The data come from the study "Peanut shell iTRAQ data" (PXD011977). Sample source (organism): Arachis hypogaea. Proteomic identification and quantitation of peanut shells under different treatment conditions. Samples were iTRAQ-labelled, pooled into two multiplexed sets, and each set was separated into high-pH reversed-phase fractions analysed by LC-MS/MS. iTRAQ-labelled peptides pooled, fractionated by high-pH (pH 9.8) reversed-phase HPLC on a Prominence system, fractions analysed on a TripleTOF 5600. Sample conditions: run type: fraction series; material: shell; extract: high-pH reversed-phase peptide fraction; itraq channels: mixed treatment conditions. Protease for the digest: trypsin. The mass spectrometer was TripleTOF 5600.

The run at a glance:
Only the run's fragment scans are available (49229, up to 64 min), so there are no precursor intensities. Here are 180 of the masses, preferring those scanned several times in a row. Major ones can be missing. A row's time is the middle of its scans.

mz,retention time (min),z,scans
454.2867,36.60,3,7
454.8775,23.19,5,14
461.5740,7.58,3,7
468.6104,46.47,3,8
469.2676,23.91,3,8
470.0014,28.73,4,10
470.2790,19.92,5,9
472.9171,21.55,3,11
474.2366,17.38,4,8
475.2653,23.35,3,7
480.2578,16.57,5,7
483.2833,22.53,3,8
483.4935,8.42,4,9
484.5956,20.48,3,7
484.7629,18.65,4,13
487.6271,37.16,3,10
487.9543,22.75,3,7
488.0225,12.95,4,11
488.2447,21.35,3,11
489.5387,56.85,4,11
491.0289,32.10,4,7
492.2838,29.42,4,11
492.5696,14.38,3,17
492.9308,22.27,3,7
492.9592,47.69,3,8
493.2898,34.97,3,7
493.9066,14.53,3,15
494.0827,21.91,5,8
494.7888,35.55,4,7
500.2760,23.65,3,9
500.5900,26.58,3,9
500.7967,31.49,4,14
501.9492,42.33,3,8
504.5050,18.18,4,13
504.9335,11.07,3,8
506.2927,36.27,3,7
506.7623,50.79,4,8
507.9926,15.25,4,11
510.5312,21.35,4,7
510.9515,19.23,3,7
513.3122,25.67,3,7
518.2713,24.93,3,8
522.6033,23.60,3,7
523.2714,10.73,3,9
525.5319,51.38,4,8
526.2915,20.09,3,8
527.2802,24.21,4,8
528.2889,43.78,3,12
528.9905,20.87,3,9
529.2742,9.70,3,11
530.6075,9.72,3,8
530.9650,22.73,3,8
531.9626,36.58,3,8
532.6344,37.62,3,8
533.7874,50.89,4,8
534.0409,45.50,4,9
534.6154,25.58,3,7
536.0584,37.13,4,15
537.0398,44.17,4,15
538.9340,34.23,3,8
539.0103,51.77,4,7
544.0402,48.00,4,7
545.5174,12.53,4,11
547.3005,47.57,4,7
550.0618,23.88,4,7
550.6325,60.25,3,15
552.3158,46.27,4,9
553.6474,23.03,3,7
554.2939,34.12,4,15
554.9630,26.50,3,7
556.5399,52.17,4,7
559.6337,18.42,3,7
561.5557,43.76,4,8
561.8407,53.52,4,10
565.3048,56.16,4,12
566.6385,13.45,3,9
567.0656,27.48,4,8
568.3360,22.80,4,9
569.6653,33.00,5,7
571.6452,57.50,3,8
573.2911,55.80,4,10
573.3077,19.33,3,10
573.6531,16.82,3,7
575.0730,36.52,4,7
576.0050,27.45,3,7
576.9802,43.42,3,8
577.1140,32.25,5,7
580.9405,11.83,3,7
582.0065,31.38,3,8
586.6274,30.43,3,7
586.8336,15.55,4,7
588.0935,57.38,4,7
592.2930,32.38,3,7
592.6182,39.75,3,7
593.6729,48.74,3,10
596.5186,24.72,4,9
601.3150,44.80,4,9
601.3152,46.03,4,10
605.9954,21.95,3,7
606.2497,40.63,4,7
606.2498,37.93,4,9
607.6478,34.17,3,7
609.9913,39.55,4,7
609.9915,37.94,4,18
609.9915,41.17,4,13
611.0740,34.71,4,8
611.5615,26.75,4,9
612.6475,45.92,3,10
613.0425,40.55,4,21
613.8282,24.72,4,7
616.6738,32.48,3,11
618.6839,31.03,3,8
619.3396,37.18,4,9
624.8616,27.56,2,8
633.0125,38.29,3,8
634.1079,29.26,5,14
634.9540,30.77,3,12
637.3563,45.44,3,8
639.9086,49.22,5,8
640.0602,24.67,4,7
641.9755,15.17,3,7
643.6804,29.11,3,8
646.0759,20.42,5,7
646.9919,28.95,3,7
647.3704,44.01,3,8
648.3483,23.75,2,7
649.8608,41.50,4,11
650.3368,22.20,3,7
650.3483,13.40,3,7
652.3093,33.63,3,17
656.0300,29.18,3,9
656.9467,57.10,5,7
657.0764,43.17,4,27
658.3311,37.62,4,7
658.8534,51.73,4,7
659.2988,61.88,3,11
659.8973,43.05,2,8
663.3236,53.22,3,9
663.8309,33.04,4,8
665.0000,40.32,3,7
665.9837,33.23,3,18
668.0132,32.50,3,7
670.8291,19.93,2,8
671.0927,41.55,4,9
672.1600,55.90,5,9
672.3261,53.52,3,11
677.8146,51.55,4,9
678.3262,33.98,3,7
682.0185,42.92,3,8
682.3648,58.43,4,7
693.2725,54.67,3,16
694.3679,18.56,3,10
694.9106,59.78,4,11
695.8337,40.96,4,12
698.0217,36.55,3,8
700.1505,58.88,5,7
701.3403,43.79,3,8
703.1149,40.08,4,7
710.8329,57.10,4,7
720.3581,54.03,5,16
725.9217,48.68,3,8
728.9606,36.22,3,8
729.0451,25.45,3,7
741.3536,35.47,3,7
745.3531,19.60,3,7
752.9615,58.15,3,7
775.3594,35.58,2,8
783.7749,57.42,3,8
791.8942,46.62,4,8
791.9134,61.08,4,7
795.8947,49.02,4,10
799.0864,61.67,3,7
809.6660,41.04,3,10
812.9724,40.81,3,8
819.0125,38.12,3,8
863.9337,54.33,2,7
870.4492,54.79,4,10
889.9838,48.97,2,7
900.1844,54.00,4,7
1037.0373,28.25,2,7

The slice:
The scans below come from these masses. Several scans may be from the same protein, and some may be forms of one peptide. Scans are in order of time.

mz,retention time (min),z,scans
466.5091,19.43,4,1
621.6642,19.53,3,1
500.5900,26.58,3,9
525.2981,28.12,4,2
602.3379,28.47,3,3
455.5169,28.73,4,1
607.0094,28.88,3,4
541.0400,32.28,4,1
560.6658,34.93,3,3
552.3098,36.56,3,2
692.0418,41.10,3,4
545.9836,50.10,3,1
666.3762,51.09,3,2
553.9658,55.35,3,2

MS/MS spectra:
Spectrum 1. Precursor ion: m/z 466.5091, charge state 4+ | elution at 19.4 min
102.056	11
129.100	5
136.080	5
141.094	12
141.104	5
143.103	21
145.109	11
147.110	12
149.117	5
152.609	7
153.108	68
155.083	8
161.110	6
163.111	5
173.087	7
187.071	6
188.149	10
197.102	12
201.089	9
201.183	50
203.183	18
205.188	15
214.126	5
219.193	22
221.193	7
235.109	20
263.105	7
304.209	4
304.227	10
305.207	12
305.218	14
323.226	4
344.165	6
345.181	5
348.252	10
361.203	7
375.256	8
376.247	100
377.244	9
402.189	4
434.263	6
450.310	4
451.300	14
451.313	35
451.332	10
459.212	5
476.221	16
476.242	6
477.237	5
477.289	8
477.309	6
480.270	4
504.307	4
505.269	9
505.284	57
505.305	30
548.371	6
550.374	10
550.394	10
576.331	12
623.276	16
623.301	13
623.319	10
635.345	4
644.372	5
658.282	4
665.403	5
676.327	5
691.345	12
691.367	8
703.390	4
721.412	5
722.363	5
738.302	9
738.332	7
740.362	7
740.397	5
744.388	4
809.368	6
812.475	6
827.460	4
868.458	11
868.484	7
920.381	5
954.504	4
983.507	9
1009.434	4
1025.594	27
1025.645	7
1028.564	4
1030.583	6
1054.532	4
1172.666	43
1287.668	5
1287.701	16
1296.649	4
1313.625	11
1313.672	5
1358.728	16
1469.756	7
Fragment matches: 451.313 is y1 +K[+304.2054], 550.394 is y2 +V, 665.403 is y3 +D, 812.475 is y4 +F, 1025.594 is y6 +GR, 1172.666 is y7 +F, 1287.701 is y8 +D, 644.372 is y8 2+, 1358.728 is y9 +A, 744.388 is y10 2+ +E, 376.247 is b1 +[+304.2054]-A, 505.284 is b2 +E, 576.331 is b3 +A, 691.367 is b4 +D, 1313.625 is b9, 504.307 is y6-H2O 2+, 635.345 is y8-H2O 2+, 1469.756 is y10-H2O, 1296.649 is b9-NH3, 348.252 is a1, 477.289 is a2, 476.221 is DFGR internal, 102.056 is imm. E, 305.207 is intact tag, 377.244 is b1 13C
Ranking: {"[+304.2054]-AEADFGRFDVK[+304.2054]": 0.99}

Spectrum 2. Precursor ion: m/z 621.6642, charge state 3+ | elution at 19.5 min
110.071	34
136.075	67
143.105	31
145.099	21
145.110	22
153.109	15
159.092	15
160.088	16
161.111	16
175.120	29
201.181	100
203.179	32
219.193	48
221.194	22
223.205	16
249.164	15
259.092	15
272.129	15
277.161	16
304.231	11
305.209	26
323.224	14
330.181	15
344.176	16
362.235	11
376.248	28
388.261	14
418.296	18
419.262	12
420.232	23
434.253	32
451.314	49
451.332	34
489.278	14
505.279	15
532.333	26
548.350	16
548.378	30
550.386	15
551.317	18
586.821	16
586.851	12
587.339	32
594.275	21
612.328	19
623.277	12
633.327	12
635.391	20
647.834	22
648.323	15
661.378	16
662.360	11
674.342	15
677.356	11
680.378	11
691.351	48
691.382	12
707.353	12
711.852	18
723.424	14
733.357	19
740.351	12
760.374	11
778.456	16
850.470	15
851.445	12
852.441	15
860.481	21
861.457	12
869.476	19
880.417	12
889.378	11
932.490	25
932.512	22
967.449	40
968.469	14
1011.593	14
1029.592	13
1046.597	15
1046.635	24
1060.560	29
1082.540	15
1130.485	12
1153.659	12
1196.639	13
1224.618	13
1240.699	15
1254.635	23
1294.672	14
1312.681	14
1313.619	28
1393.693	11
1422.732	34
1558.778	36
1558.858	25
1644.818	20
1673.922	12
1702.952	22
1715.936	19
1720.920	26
The same neutral mass as scan 1, in a different charge state and at about the same time. Shared peaks include scan 1's b1, b2, b4, b9, y1 and y2.
Fragment matches: 451.314 is y1 +K[+304.2054], 550.386 is y2 +V, 586.851 is y7 2+, 376.248 is b1 +[+304.2054]-A, 505.279 is b2 +E, 691.351 is b4 +AD, 1313.619 is b9, 648.323 is b9-H2O 2+, 548.350 is a3, 305.209 is intact tag
Ranking: {"[+304.2054]-AEADFGRFDVK[+304.2054]": 0.90}

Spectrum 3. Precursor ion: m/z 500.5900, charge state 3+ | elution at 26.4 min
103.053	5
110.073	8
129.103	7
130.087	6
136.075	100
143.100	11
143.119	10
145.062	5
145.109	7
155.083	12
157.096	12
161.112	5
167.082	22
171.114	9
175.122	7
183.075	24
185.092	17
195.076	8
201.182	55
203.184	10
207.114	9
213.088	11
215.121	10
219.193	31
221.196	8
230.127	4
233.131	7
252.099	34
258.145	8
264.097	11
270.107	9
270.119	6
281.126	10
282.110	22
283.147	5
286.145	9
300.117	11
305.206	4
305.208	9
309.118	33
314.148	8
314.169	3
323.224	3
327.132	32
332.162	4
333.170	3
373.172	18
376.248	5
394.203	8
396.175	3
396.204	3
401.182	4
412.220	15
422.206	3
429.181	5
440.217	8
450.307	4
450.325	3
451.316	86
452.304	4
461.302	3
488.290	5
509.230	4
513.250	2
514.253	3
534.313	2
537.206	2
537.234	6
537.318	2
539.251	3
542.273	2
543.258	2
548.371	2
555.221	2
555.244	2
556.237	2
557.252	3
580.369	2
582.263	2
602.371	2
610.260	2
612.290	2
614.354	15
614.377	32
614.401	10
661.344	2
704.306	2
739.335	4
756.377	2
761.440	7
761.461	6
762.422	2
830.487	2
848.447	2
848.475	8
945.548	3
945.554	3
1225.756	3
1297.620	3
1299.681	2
Fragment matches: none made
Ranking: unidentified

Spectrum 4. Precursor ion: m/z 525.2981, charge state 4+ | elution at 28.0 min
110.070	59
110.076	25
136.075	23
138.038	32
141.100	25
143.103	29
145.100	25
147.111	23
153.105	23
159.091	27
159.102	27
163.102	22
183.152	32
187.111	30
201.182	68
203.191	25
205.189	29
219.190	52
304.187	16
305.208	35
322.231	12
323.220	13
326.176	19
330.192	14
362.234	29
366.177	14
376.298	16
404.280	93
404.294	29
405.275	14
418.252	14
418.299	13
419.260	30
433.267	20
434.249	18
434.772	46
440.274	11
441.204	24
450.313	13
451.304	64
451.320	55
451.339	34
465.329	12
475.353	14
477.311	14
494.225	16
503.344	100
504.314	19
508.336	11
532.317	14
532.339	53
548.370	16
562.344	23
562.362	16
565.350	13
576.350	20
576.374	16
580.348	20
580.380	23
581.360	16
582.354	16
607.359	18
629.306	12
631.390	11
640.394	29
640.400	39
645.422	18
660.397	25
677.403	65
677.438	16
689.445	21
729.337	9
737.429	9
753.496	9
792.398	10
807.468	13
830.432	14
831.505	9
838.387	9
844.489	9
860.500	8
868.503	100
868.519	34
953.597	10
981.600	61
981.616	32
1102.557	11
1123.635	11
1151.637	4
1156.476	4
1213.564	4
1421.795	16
Fragment matches: 451.320 is y1 +K[+304.2054], 580.348 is y2 +E, 677.403 is y3 +P, 404.280 is b1 +[+304.2054]-V, 503.344 is b2 +V, 640.400 is b3 +H, 753.496 is b4 +L, 868.519 is b5 +D, 434.772 is b5 2+, 981.600 is b6 +L, 1421.795 is b10, 562.344 is y2-H2O, 660.397 is y3-NH3, 607.359 is y8-NH3 2+, 376.298 is a1, 475.353 is a2, 953.597 is a6, 366.177 is HLD internal, 441.204 is PIDD internal, 110.070 is imm. H, 305.208 is intact tag
Ranking: {"[+304.2054]-VVHLDLPIDDPEK[+304.2054]": 0.99}

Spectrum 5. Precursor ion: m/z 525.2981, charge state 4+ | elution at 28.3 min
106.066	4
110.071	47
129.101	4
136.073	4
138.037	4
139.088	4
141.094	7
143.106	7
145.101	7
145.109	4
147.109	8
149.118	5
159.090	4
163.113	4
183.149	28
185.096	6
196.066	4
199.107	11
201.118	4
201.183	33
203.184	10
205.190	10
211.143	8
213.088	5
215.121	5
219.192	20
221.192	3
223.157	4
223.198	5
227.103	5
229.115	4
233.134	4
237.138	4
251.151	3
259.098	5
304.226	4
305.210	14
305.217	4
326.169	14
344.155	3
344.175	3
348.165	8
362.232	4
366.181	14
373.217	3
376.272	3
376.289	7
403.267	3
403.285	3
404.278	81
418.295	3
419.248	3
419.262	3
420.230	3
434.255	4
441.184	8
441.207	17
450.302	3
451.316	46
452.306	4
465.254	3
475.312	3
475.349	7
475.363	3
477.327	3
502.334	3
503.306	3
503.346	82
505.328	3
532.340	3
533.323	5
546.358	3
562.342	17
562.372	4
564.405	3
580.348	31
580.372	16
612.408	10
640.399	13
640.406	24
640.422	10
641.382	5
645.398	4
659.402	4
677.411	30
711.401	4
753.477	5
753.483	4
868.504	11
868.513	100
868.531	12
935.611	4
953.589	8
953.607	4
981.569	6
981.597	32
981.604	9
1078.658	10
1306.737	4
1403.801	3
The same precursor as scan 4 and at about the same time. Recurring here: that scan's b1, b2, b3, b4, b5, b6, y1 and y3.
Fragment matches: 451.316 is y1 +K[+304.2054], 580.372 is y2 +E, 677.411 is y3 +P, 404.278 is b1 +[+304.2054]-V, 503.346 is b2 +V, 640.406 is b3 +H, 753.483 is b4 +L, 868.513 is b5 +D, 981.604 is b6 +L, 1078.658 is b7 +P, 1306.737 is b9 +ID, 711.401 is b10 2+ +D, 562.342 is y2-H2O, 659.402 is y3-H2O, 1403.801 is b10-H2O, 376.289 is a1, 475.349 is a2, 612.408 is a3, 953.607 is a6, 183.149 is LP-CO internal, 199.107 is PE-CO internal, 201.118 is LD-CO internal, 211.143 is LP internal, 213.088 is DP internal, 223.157 is HL-CO internal, 227.103 is PE internal, 229.115 is LD internal, 237.138 is VH internal, 251.151 is HL internal, 326.169 is DLP internal, 366.181 is HLD internal, 110.071 is imm. H, 305.210 is intact tag
Ranking: {"[+304.2054]-VVHLDLPIDDPEK[+304.2054]": 0.99}

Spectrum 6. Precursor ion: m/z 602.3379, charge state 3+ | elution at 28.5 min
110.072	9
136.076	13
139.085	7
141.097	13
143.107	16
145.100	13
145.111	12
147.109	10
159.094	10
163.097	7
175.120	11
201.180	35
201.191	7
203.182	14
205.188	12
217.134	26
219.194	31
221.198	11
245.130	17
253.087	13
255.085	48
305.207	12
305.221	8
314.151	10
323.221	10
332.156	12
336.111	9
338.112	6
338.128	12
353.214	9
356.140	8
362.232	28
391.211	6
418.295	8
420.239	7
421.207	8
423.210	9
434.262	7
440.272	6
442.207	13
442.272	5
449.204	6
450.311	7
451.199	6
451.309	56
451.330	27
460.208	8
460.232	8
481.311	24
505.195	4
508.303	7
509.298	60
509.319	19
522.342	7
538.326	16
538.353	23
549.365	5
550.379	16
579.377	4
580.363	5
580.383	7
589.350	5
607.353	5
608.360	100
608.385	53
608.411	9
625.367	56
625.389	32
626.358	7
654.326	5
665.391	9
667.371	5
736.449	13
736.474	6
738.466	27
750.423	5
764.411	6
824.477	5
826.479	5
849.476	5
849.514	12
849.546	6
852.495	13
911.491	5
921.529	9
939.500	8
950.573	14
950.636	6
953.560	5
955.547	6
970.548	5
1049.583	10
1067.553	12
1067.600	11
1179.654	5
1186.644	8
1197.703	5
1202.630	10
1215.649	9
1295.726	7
Fragment matches: 451.309 is y1 +K[+304.2054], 538.353 is y2 +S, 625.389 is y3 +S, 738.466 is y4 +I, 953.560 is y6 +SQ, 1197.703 is y8 +PF, 362.232 is b1 +[+304.2054]-G, 509.298 is b2 +F, 608.360 is b3 +V, 852.495 is b5 +PF, 939.500 is b6 +S, 1067.600 is b7 +Q, 607.353 is y3-H2O, 849.514 is y5-NH3, 1179.654 is y8-H2O, 921.529 is b6-H2O, 1049.583 is b7-H2O, 481.311 is a2, 580.383 is a3, 314.151 is PFS-H2O internal, 332.156 is PFS internal
Ranking: {"[+304.2054]-GFVPFSQISSK[+304.2054]": 0.99}

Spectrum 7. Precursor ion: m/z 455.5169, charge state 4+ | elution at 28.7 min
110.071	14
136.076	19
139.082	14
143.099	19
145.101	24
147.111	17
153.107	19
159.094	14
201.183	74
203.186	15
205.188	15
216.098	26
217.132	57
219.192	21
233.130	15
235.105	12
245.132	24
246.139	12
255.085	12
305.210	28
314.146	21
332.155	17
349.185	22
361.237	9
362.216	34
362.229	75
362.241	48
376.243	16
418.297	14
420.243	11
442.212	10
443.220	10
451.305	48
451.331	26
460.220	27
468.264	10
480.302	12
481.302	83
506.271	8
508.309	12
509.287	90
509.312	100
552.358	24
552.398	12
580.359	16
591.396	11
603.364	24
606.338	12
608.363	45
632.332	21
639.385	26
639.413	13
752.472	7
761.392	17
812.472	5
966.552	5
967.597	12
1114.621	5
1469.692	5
Fragment matches: 451.305 is y1 +K[+304.2054], 552.358 is y2 +T, 639.385 is y3 +S, 752.472 is y4 +I, 1114.621 is y7 +FSQ, 606.338 is y8 2+ +P, 362.229 is b1 +[+304.2054]-G, 509.287 is b2 +F, 608.363 is b3 +V, 481.302 is a2, 580.359 is a3, 314.146 is PFS-H2O internal, 332.155 is PFS internal, 460.220 is PFSQ internal, 305.210 is intact tag
Ranking: {"[+304.2054]-GFVPFSQISTK[+304.2054]": 0.99}

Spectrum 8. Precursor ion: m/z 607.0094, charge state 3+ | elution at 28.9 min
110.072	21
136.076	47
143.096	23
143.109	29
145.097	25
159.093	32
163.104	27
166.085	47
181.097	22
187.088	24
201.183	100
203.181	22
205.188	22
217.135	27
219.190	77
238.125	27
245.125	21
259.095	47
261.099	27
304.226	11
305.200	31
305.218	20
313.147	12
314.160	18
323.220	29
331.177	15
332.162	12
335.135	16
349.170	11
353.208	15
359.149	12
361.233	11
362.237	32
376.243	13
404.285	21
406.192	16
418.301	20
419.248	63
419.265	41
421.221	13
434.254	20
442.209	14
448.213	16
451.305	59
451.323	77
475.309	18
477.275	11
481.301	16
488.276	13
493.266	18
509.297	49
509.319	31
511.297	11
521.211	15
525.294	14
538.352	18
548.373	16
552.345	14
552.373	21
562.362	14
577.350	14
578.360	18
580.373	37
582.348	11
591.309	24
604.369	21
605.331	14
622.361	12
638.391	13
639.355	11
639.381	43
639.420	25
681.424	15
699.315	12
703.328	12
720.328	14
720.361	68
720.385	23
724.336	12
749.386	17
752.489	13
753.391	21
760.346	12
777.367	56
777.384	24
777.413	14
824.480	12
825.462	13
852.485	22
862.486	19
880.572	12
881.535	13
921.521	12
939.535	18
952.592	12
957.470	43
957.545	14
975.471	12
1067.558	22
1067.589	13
Same neutral mass as scan 7, in a different charge state and at about the same time. The peaks in common include scan 7's b1, b2 and y4.
Fragment matches: 451.323 is y1 +K[+304.2054], 552.373 is y2 +T, 752.489 is y4 +IS, 362.237 is b1 +[+304.2054]-G, 509.297 is b2 +F, 852.485 is b5 +VPF, 939.535 is b6 +S, 1067.589 is b7 +Q, 921.521 is b6-H2O, 580.373 is a3, 305.218 is intact tag
Ranking: {"[+304.2054]-GFVPFSQISTK[+304.2054]": 0.99}

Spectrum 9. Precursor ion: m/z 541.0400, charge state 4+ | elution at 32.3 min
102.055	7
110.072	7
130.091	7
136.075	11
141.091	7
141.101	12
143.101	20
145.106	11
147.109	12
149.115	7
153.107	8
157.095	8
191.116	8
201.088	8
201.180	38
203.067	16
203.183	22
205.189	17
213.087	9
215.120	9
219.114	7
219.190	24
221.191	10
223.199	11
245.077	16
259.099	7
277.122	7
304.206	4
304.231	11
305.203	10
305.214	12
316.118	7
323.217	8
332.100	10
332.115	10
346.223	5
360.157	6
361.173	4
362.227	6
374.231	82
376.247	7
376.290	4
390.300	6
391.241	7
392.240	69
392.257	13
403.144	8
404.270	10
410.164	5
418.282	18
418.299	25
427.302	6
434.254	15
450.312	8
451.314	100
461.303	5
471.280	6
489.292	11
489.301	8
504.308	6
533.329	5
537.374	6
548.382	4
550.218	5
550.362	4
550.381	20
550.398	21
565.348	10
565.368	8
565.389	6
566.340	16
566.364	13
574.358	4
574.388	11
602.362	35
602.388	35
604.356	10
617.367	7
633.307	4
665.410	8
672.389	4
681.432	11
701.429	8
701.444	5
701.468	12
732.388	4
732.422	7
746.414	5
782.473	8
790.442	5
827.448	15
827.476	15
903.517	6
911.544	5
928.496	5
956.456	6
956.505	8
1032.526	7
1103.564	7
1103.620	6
Fragment matches: 451.314 is y1 +K[+304.2054], 550.381 is y2 +V, 681.432 is y3 +M, 782.473 is y4 +T, 911.544 is y5 +E, 392.240 is b1 +[+304.2054]-S, 489.301 is b2 +P, 602.388 is b3 +I, 701.444 is b4 +V, 903.517 is b6 +SD, 1032.526 is b7 +E, 1103.564 is b8 +A, 471.280 is b2-H2O, 461.303 is a2, 574.388 is a3, 316.118 is DEA internal, 403.144 is SDEA internal, 102.055 is imm. E, 305.214 is intact tag
Ranking: {"[+304.2054]-SPIVSDEAFETMVK[+304.2054]": 0.99}

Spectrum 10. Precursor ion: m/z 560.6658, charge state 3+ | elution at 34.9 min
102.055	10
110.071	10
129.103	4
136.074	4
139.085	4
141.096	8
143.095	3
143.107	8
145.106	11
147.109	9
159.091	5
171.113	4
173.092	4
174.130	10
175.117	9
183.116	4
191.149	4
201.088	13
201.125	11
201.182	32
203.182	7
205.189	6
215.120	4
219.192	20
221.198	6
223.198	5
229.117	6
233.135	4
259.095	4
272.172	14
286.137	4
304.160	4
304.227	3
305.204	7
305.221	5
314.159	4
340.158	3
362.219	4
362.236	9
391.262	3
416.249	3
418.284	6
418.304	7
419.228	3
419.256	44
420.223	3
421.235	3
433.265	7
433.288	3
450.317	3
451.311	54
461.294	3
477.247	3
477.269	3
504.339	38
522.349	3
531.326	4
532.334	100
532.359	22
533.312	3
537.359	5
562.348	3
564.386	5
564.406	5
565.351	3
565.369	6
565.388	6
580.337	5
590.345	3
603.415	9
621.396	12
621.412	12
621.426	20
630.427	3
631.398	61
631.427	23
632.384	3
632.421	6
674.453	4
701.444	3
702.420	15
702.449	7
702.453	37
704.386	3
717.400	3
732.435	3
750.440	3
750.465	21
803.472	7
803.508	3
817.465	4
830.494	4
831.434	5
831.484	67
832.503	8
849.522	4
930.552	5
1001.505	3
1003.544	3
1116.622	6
Fragment matches: 451.311 is y1 +K[+304.2054], 564.406 is y2 +L, 621.426 is y3 +G, 750.465 is y4 +E, 849.522 is y5 +V, 362.236 is b1 +[+304.2054]-G, 419.256 is b2 +G, 532.334 is b3 +L, 631.398 is b4 +V, 702.449 is b5 +A, 831.484 is b6 +E, 930.552 is b7 +V, 1116.622 is b9 +EG, 603.415 is y3-H2O, 732.435 is y4-H2O, 832.503 is y5-NH3, 416.249 is y5-H2O 2+, 391.262 is a2, 504.339 is a3, 674.453 is a5, 171.113 is GL internal, 173.092 is AE-CO internal, 201.088 is AE internal, 201.125 is EV-CO internal, 229.117 is EV internal, 286.137 is VEG internal, 102.055 is imm. E
Ranking: {"[+304.2054]-GGLVAEVEGLK[+304.2054]": 0.99}

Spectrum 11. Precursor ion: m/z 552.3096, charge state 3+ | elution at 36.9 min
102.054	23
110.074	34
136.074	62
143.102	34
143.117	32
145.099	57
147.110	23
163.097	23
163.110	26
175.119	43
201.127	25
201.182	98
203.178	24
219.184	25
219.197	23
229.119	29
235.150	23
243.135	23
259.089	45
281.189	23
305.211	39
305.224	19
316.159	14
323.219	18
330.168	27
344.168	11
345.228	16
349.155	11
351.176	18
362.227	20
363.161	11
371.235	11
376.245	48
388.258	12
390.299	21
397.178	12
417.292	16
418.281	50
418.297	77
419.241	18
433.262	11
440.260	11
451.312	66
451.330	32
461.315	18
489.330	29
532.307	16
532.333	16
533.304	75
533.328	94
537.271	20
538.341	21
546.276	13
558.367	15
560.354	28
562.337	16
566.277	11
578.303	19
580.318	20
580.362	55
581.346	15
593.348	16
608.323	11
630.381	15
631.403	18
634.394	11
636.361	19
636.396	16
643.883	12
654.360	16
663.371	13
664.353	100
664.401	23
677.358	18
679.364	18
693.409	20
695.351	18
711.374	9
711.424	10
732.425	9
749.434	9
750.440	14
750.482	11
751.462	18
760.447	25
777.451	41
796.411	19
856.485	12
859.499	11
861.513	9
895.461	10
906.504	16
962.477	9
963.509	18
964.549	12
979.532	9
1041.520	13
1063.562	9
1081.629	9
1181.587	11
Fragment matches: 175.119 is y1 +R, 537.271 is y4 +FSQ, 608.323 is y5 +A, 695.351 is y6 +S, 796.411 is y7 +T, 895.461 is y8 +V, 376.245 is b1 +[+304.2054]-A, 489.330 is b2 +L, 560.354 is b3 +A, 631.403 is b4 +A, 760.447 is b5 +E, 859.499 is b6 +V, 677.358 is y6-H2O, 102.054 is imm. E, 305.211 is intact tag
Ranking: {"[+304.2054]-ALAAEVTSAFSQR": 0.90}

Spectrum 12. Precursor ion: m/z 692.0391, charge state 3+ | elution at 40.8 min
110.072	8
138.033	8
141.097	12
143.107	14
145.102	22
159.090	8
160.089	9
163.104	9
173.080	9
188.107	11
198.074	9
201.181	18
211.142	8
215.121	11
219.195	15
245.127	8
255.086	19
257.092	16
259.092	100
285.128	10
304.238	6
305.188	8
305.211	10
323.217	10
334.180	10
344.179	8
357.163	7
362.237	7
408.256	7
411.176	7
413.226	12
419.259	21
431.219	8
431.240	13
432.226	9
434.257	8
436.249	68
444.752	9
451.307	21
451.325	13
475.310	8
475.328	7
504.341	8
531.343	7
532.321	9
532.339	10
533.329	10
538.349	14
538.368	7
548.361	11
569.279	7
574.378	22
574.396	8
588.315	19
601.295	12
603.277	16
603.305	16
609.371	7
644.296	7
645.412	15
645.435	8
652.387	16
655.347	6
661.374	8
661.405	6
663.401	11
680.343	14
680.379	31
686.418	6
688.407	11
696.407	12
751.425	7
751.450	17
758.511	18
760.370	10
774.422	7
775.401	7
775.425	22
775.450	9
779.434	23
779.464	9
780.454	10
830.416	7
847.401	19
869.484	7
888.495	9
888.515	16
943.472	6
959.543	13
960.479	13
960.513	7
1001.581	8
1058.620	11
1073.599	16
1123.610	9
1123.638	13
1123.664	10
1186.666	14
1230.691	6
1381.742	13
Fragment matches: 588.315 is y4, 760.370 is y6 +GD, 847.401 is y7 +S, 960.479 is y8 +L, 1073.599 is y9 +I, 1186.666 is y10 +L, 419.259 is b1 +[+304.2054]-N, 532.339 is b2 +I, 661.374 is b3 +E, 775.425 is b4 +N, 888.515 is b5 +I, 1001.581 is b6 +L, 434.257 is y3-NH3, 943.472 is y8-NH3, 504.341 is a2, 110.072 is imm. H, 305.211 is intact tag
Ranking: {"[+304.2054]-NIENILILSGDHLYR": 0.99}

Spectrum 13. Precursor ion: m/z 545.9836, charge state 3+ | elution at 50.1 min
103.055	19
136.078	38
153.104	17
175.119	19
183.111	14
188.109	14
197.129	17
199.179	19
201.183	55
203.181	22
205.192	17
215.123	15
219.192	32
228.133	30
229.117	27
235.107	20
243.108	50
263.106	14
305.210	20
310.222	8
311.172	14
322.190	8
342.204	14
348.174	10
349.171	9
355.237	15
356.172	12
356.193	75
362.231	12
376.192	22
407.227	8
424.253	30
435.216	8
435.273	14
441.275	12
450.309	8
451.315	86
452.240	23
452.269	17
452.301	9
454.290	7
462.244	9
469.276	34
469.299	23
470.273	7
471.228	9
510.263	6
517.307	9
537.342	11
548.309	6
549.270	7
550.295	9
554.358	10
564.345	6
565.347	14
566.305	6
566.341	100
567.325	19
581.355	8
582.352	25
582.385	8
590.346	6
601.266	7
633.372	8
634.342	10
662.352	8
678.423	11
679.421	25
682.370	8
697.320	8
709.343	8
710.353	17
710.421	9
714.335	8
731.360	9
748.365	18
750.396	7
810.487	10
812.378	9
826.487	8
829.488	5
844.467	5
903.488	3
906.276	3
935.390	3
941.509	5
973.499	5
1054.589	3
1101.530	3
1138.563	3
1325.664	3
Fragment matches: 451.315 is y1 +K[+304.2054], 566.341 is y2 +D, 679.421 is y3 +L, 826.487 is y4 +F, 941.509 is y5 +D, 1054.589 is y6 +I, 470.273 is y9 3+ +QLI, 228.133 is b2 +IN, 356.193 is b3 +Q, 469.276 is b4 +L, 582.352 is b5 +I, 810.487 is b7 +ID, 462.244 is y5-H2O 2+, 452.240 is b4-NH3, 564.345 is b5-H2O, 565.347 is b5-NH3, 678.423 is b6-NH3, 441.275 is a4, 554.358 is a5, 342.204 is IID internal, 355.237 is QLI internal, 305.210 is intact tag
Ranking: {"INQLIIDFLDK[+304.2054]": 0.99}

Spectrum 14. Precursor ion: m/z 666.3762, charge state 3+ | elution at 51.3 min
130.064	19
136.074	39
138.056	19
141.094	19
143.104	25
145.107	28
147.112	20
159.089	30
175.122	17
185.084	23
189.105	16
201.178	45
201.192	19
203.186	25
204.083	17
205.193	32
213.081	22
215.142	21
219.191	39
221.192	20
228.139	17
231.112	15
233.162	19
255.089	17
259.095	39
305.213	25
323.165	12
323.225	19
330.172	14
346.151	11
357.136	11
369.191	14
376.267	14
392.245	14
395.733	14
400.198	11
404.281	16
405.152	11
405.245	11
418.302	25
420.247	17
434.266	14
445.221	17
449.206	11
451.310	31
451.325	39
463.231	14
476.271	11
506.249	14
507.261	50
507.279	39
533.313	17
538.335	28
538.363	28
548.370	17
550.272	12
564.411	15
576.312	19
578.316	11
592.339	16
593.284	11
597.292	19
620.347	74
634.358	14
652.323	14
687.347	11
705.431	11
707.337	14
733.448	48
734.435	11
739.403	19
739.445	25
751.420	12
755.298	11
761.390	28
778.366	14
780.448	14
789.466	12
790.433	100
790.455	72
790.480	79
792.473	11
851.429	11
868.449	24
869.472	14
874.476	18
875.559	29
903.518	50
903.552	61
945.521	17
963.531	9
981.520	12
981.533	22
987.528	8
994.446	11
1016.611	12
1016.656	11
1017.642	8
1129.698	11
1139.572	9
Fragment matches: 451.325 is y1 +K[+304.2054], 538.363 is y2 +S, 739.445 is y4 +SN, 868.449 is y5 +E, 981.533 is y6 +L, 392.245 is b1 +[+304.2054]-S, 507.279 is b2 +D, 620.347 is b3 +L, 733.448 is b4 +L, 790.455 is b5 +G, 903.552 is b6 +I, 1016.611 is b7 +L, 1129.698 is b8 +L, 634.358 is y3-H2O, 851.429 is y5-NH3, 963.531 is y6-H2O, 592.339 is a3, 875.559 is a6, 330.172 is LES internal, 305.213 is intact tag
Ranking: {"[+304.2054]-SDLLGILLESNSK[+304.2054]": 0.99}

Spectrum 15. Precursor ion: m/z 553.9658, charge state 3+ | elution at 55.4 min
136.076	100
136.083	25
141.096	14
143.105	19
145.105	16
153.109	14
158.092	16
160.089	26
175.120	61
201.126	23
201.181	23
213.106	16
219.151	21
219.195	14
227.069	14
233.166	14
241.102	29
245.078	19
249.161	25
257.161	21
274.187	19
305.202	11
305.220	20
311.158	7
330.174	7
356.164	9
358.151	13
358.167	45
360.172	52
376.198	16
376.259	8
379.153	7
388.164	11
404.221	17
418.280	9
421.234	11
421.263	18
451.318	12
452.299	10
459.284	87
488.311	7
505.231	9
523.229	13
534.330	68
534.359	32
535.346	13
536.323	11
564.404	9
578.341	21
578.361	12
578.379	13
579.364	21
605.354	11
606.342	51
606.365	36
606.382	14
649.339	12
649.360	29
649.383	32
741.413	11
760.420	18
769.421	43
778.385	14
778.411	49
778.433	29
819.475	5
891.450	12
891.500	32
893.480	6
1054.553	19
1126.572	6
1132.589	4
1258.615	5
Fragment matches: 175.120 is y1 +R, 274.187 is y2 +V, 421.263 is y3 +F, 534.330 is y4 +L, 649.360 is y5 +D, 778.411 is y6 +E, 891.500 is y7 +I, 1054.553 is y8 +Y, 1258.615 is y10 +GF, 459.284 is b2 +[+304.2054]-PG, 606.365 is b3 +F, 769.421 is b4 +Y, 1126.572 is b7 +IED, 158.092 is y1-NH3, 257.161 is y2-NH3, 404.221 is y3-NH3, 760.420 is y6-H2O, 578.361 is a3, 741.413 is a4, 227.069 is ED-H2O internal, 245.078 is ED internal, 358.167 is IED internal, 505.231 is EDLF internal, 136.076 is imm. Y
Ranking: {"[+304.2054]-PGFYIEDLFVR": 0.99}

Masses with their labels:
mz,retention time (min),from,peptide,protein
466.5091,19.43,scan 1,[+304.2054]-AEADFGRFDVK[+304.2054],AB hydrolase-1 domain-containing protein (A0A445A5E1)
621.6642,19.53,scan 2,[+304.2054]-AEADFGRFDVK[+304.2054],AB hydrolase-1 domain-containing protein (A0A445A5E1)
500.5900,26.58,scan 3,no label,-
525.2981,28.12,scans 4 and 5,[+304.2054]-VVHLDLPIDDPEK[+304.2054],N-acetyltransferase domain-containing protein (A0A445B8S4)
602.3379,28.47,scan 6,[+304.2054]-GFVPFSQISSK[+304.2054],a variant or close relative of Small ribosomal subunit protein bS1c (A0A445AI74)
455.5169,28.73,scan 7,[+304.2054]-GFVPFSQISTK[+304.2054],Small ribosomal subunit protein bS1c (A0A445AI74)
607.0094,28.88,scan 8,[+304.2054]-GFVPFSQISTK[+304.2054],Small ribosomal subunit protein bS1c (A0A445AI74)
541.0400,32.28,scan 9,[+304.2054]-SPIVSDEAFETMVK[+304.2054],TOG domain-containing protein (A0A445CP60)
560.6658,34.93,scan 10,[+304.2054]-GGLVAEVEGLK[+304.2054],Small ribosomal subunit protein bS1c (A0A445AI74)
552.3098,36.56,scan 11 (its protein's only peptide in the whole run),[+304.2054]-ALAAEVTSAFSQR,RNA helicase (A0A444X7M2) (rests on one peptide)
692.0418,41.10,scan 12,[+304.2054]-NIENILILSGDHLYR,Glucose-1-phosphate adenylyltransferase (A0A445CBZ6)
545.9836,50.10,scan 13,INQLIIDFLDK[+304.2054],AB hydrolase-1 domain-containing protein (A0A445A5E1)
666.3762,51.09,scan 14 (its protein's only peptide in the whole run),[+304.2054]-SDLLGILLESNSK[+304.2054],Cytochrome P450 (A0A445DDY2) (rests on one peptide)
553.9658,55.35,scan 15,[+304.2054]-PGFYIEDLFVR,N-acetyltransferase domain-containing protein (A0A445B8S4)

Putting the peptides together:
- Scans 1, 2 and 13: 2 peptides of AB hydrolase-1 domain-containing protein (Ahy_B03g066876, A0A445A5E1). These scans cover residues 157-167 and 908-918 of its 921 residues.
- Scans 4, 5 and 15: 2 peptides of N-acetyltransferase domain-containing protein (Ahy_A10g050191, A0A445B8S4). These scans cover residues 112-124 and 154-164 of its 246 residues.
- Scans 6, 7, 8 and 10: 3 peptides of Small ribosomal subunit protein bS1c (Ahy_B02g060297, A0A445AI74) or of its close relatives.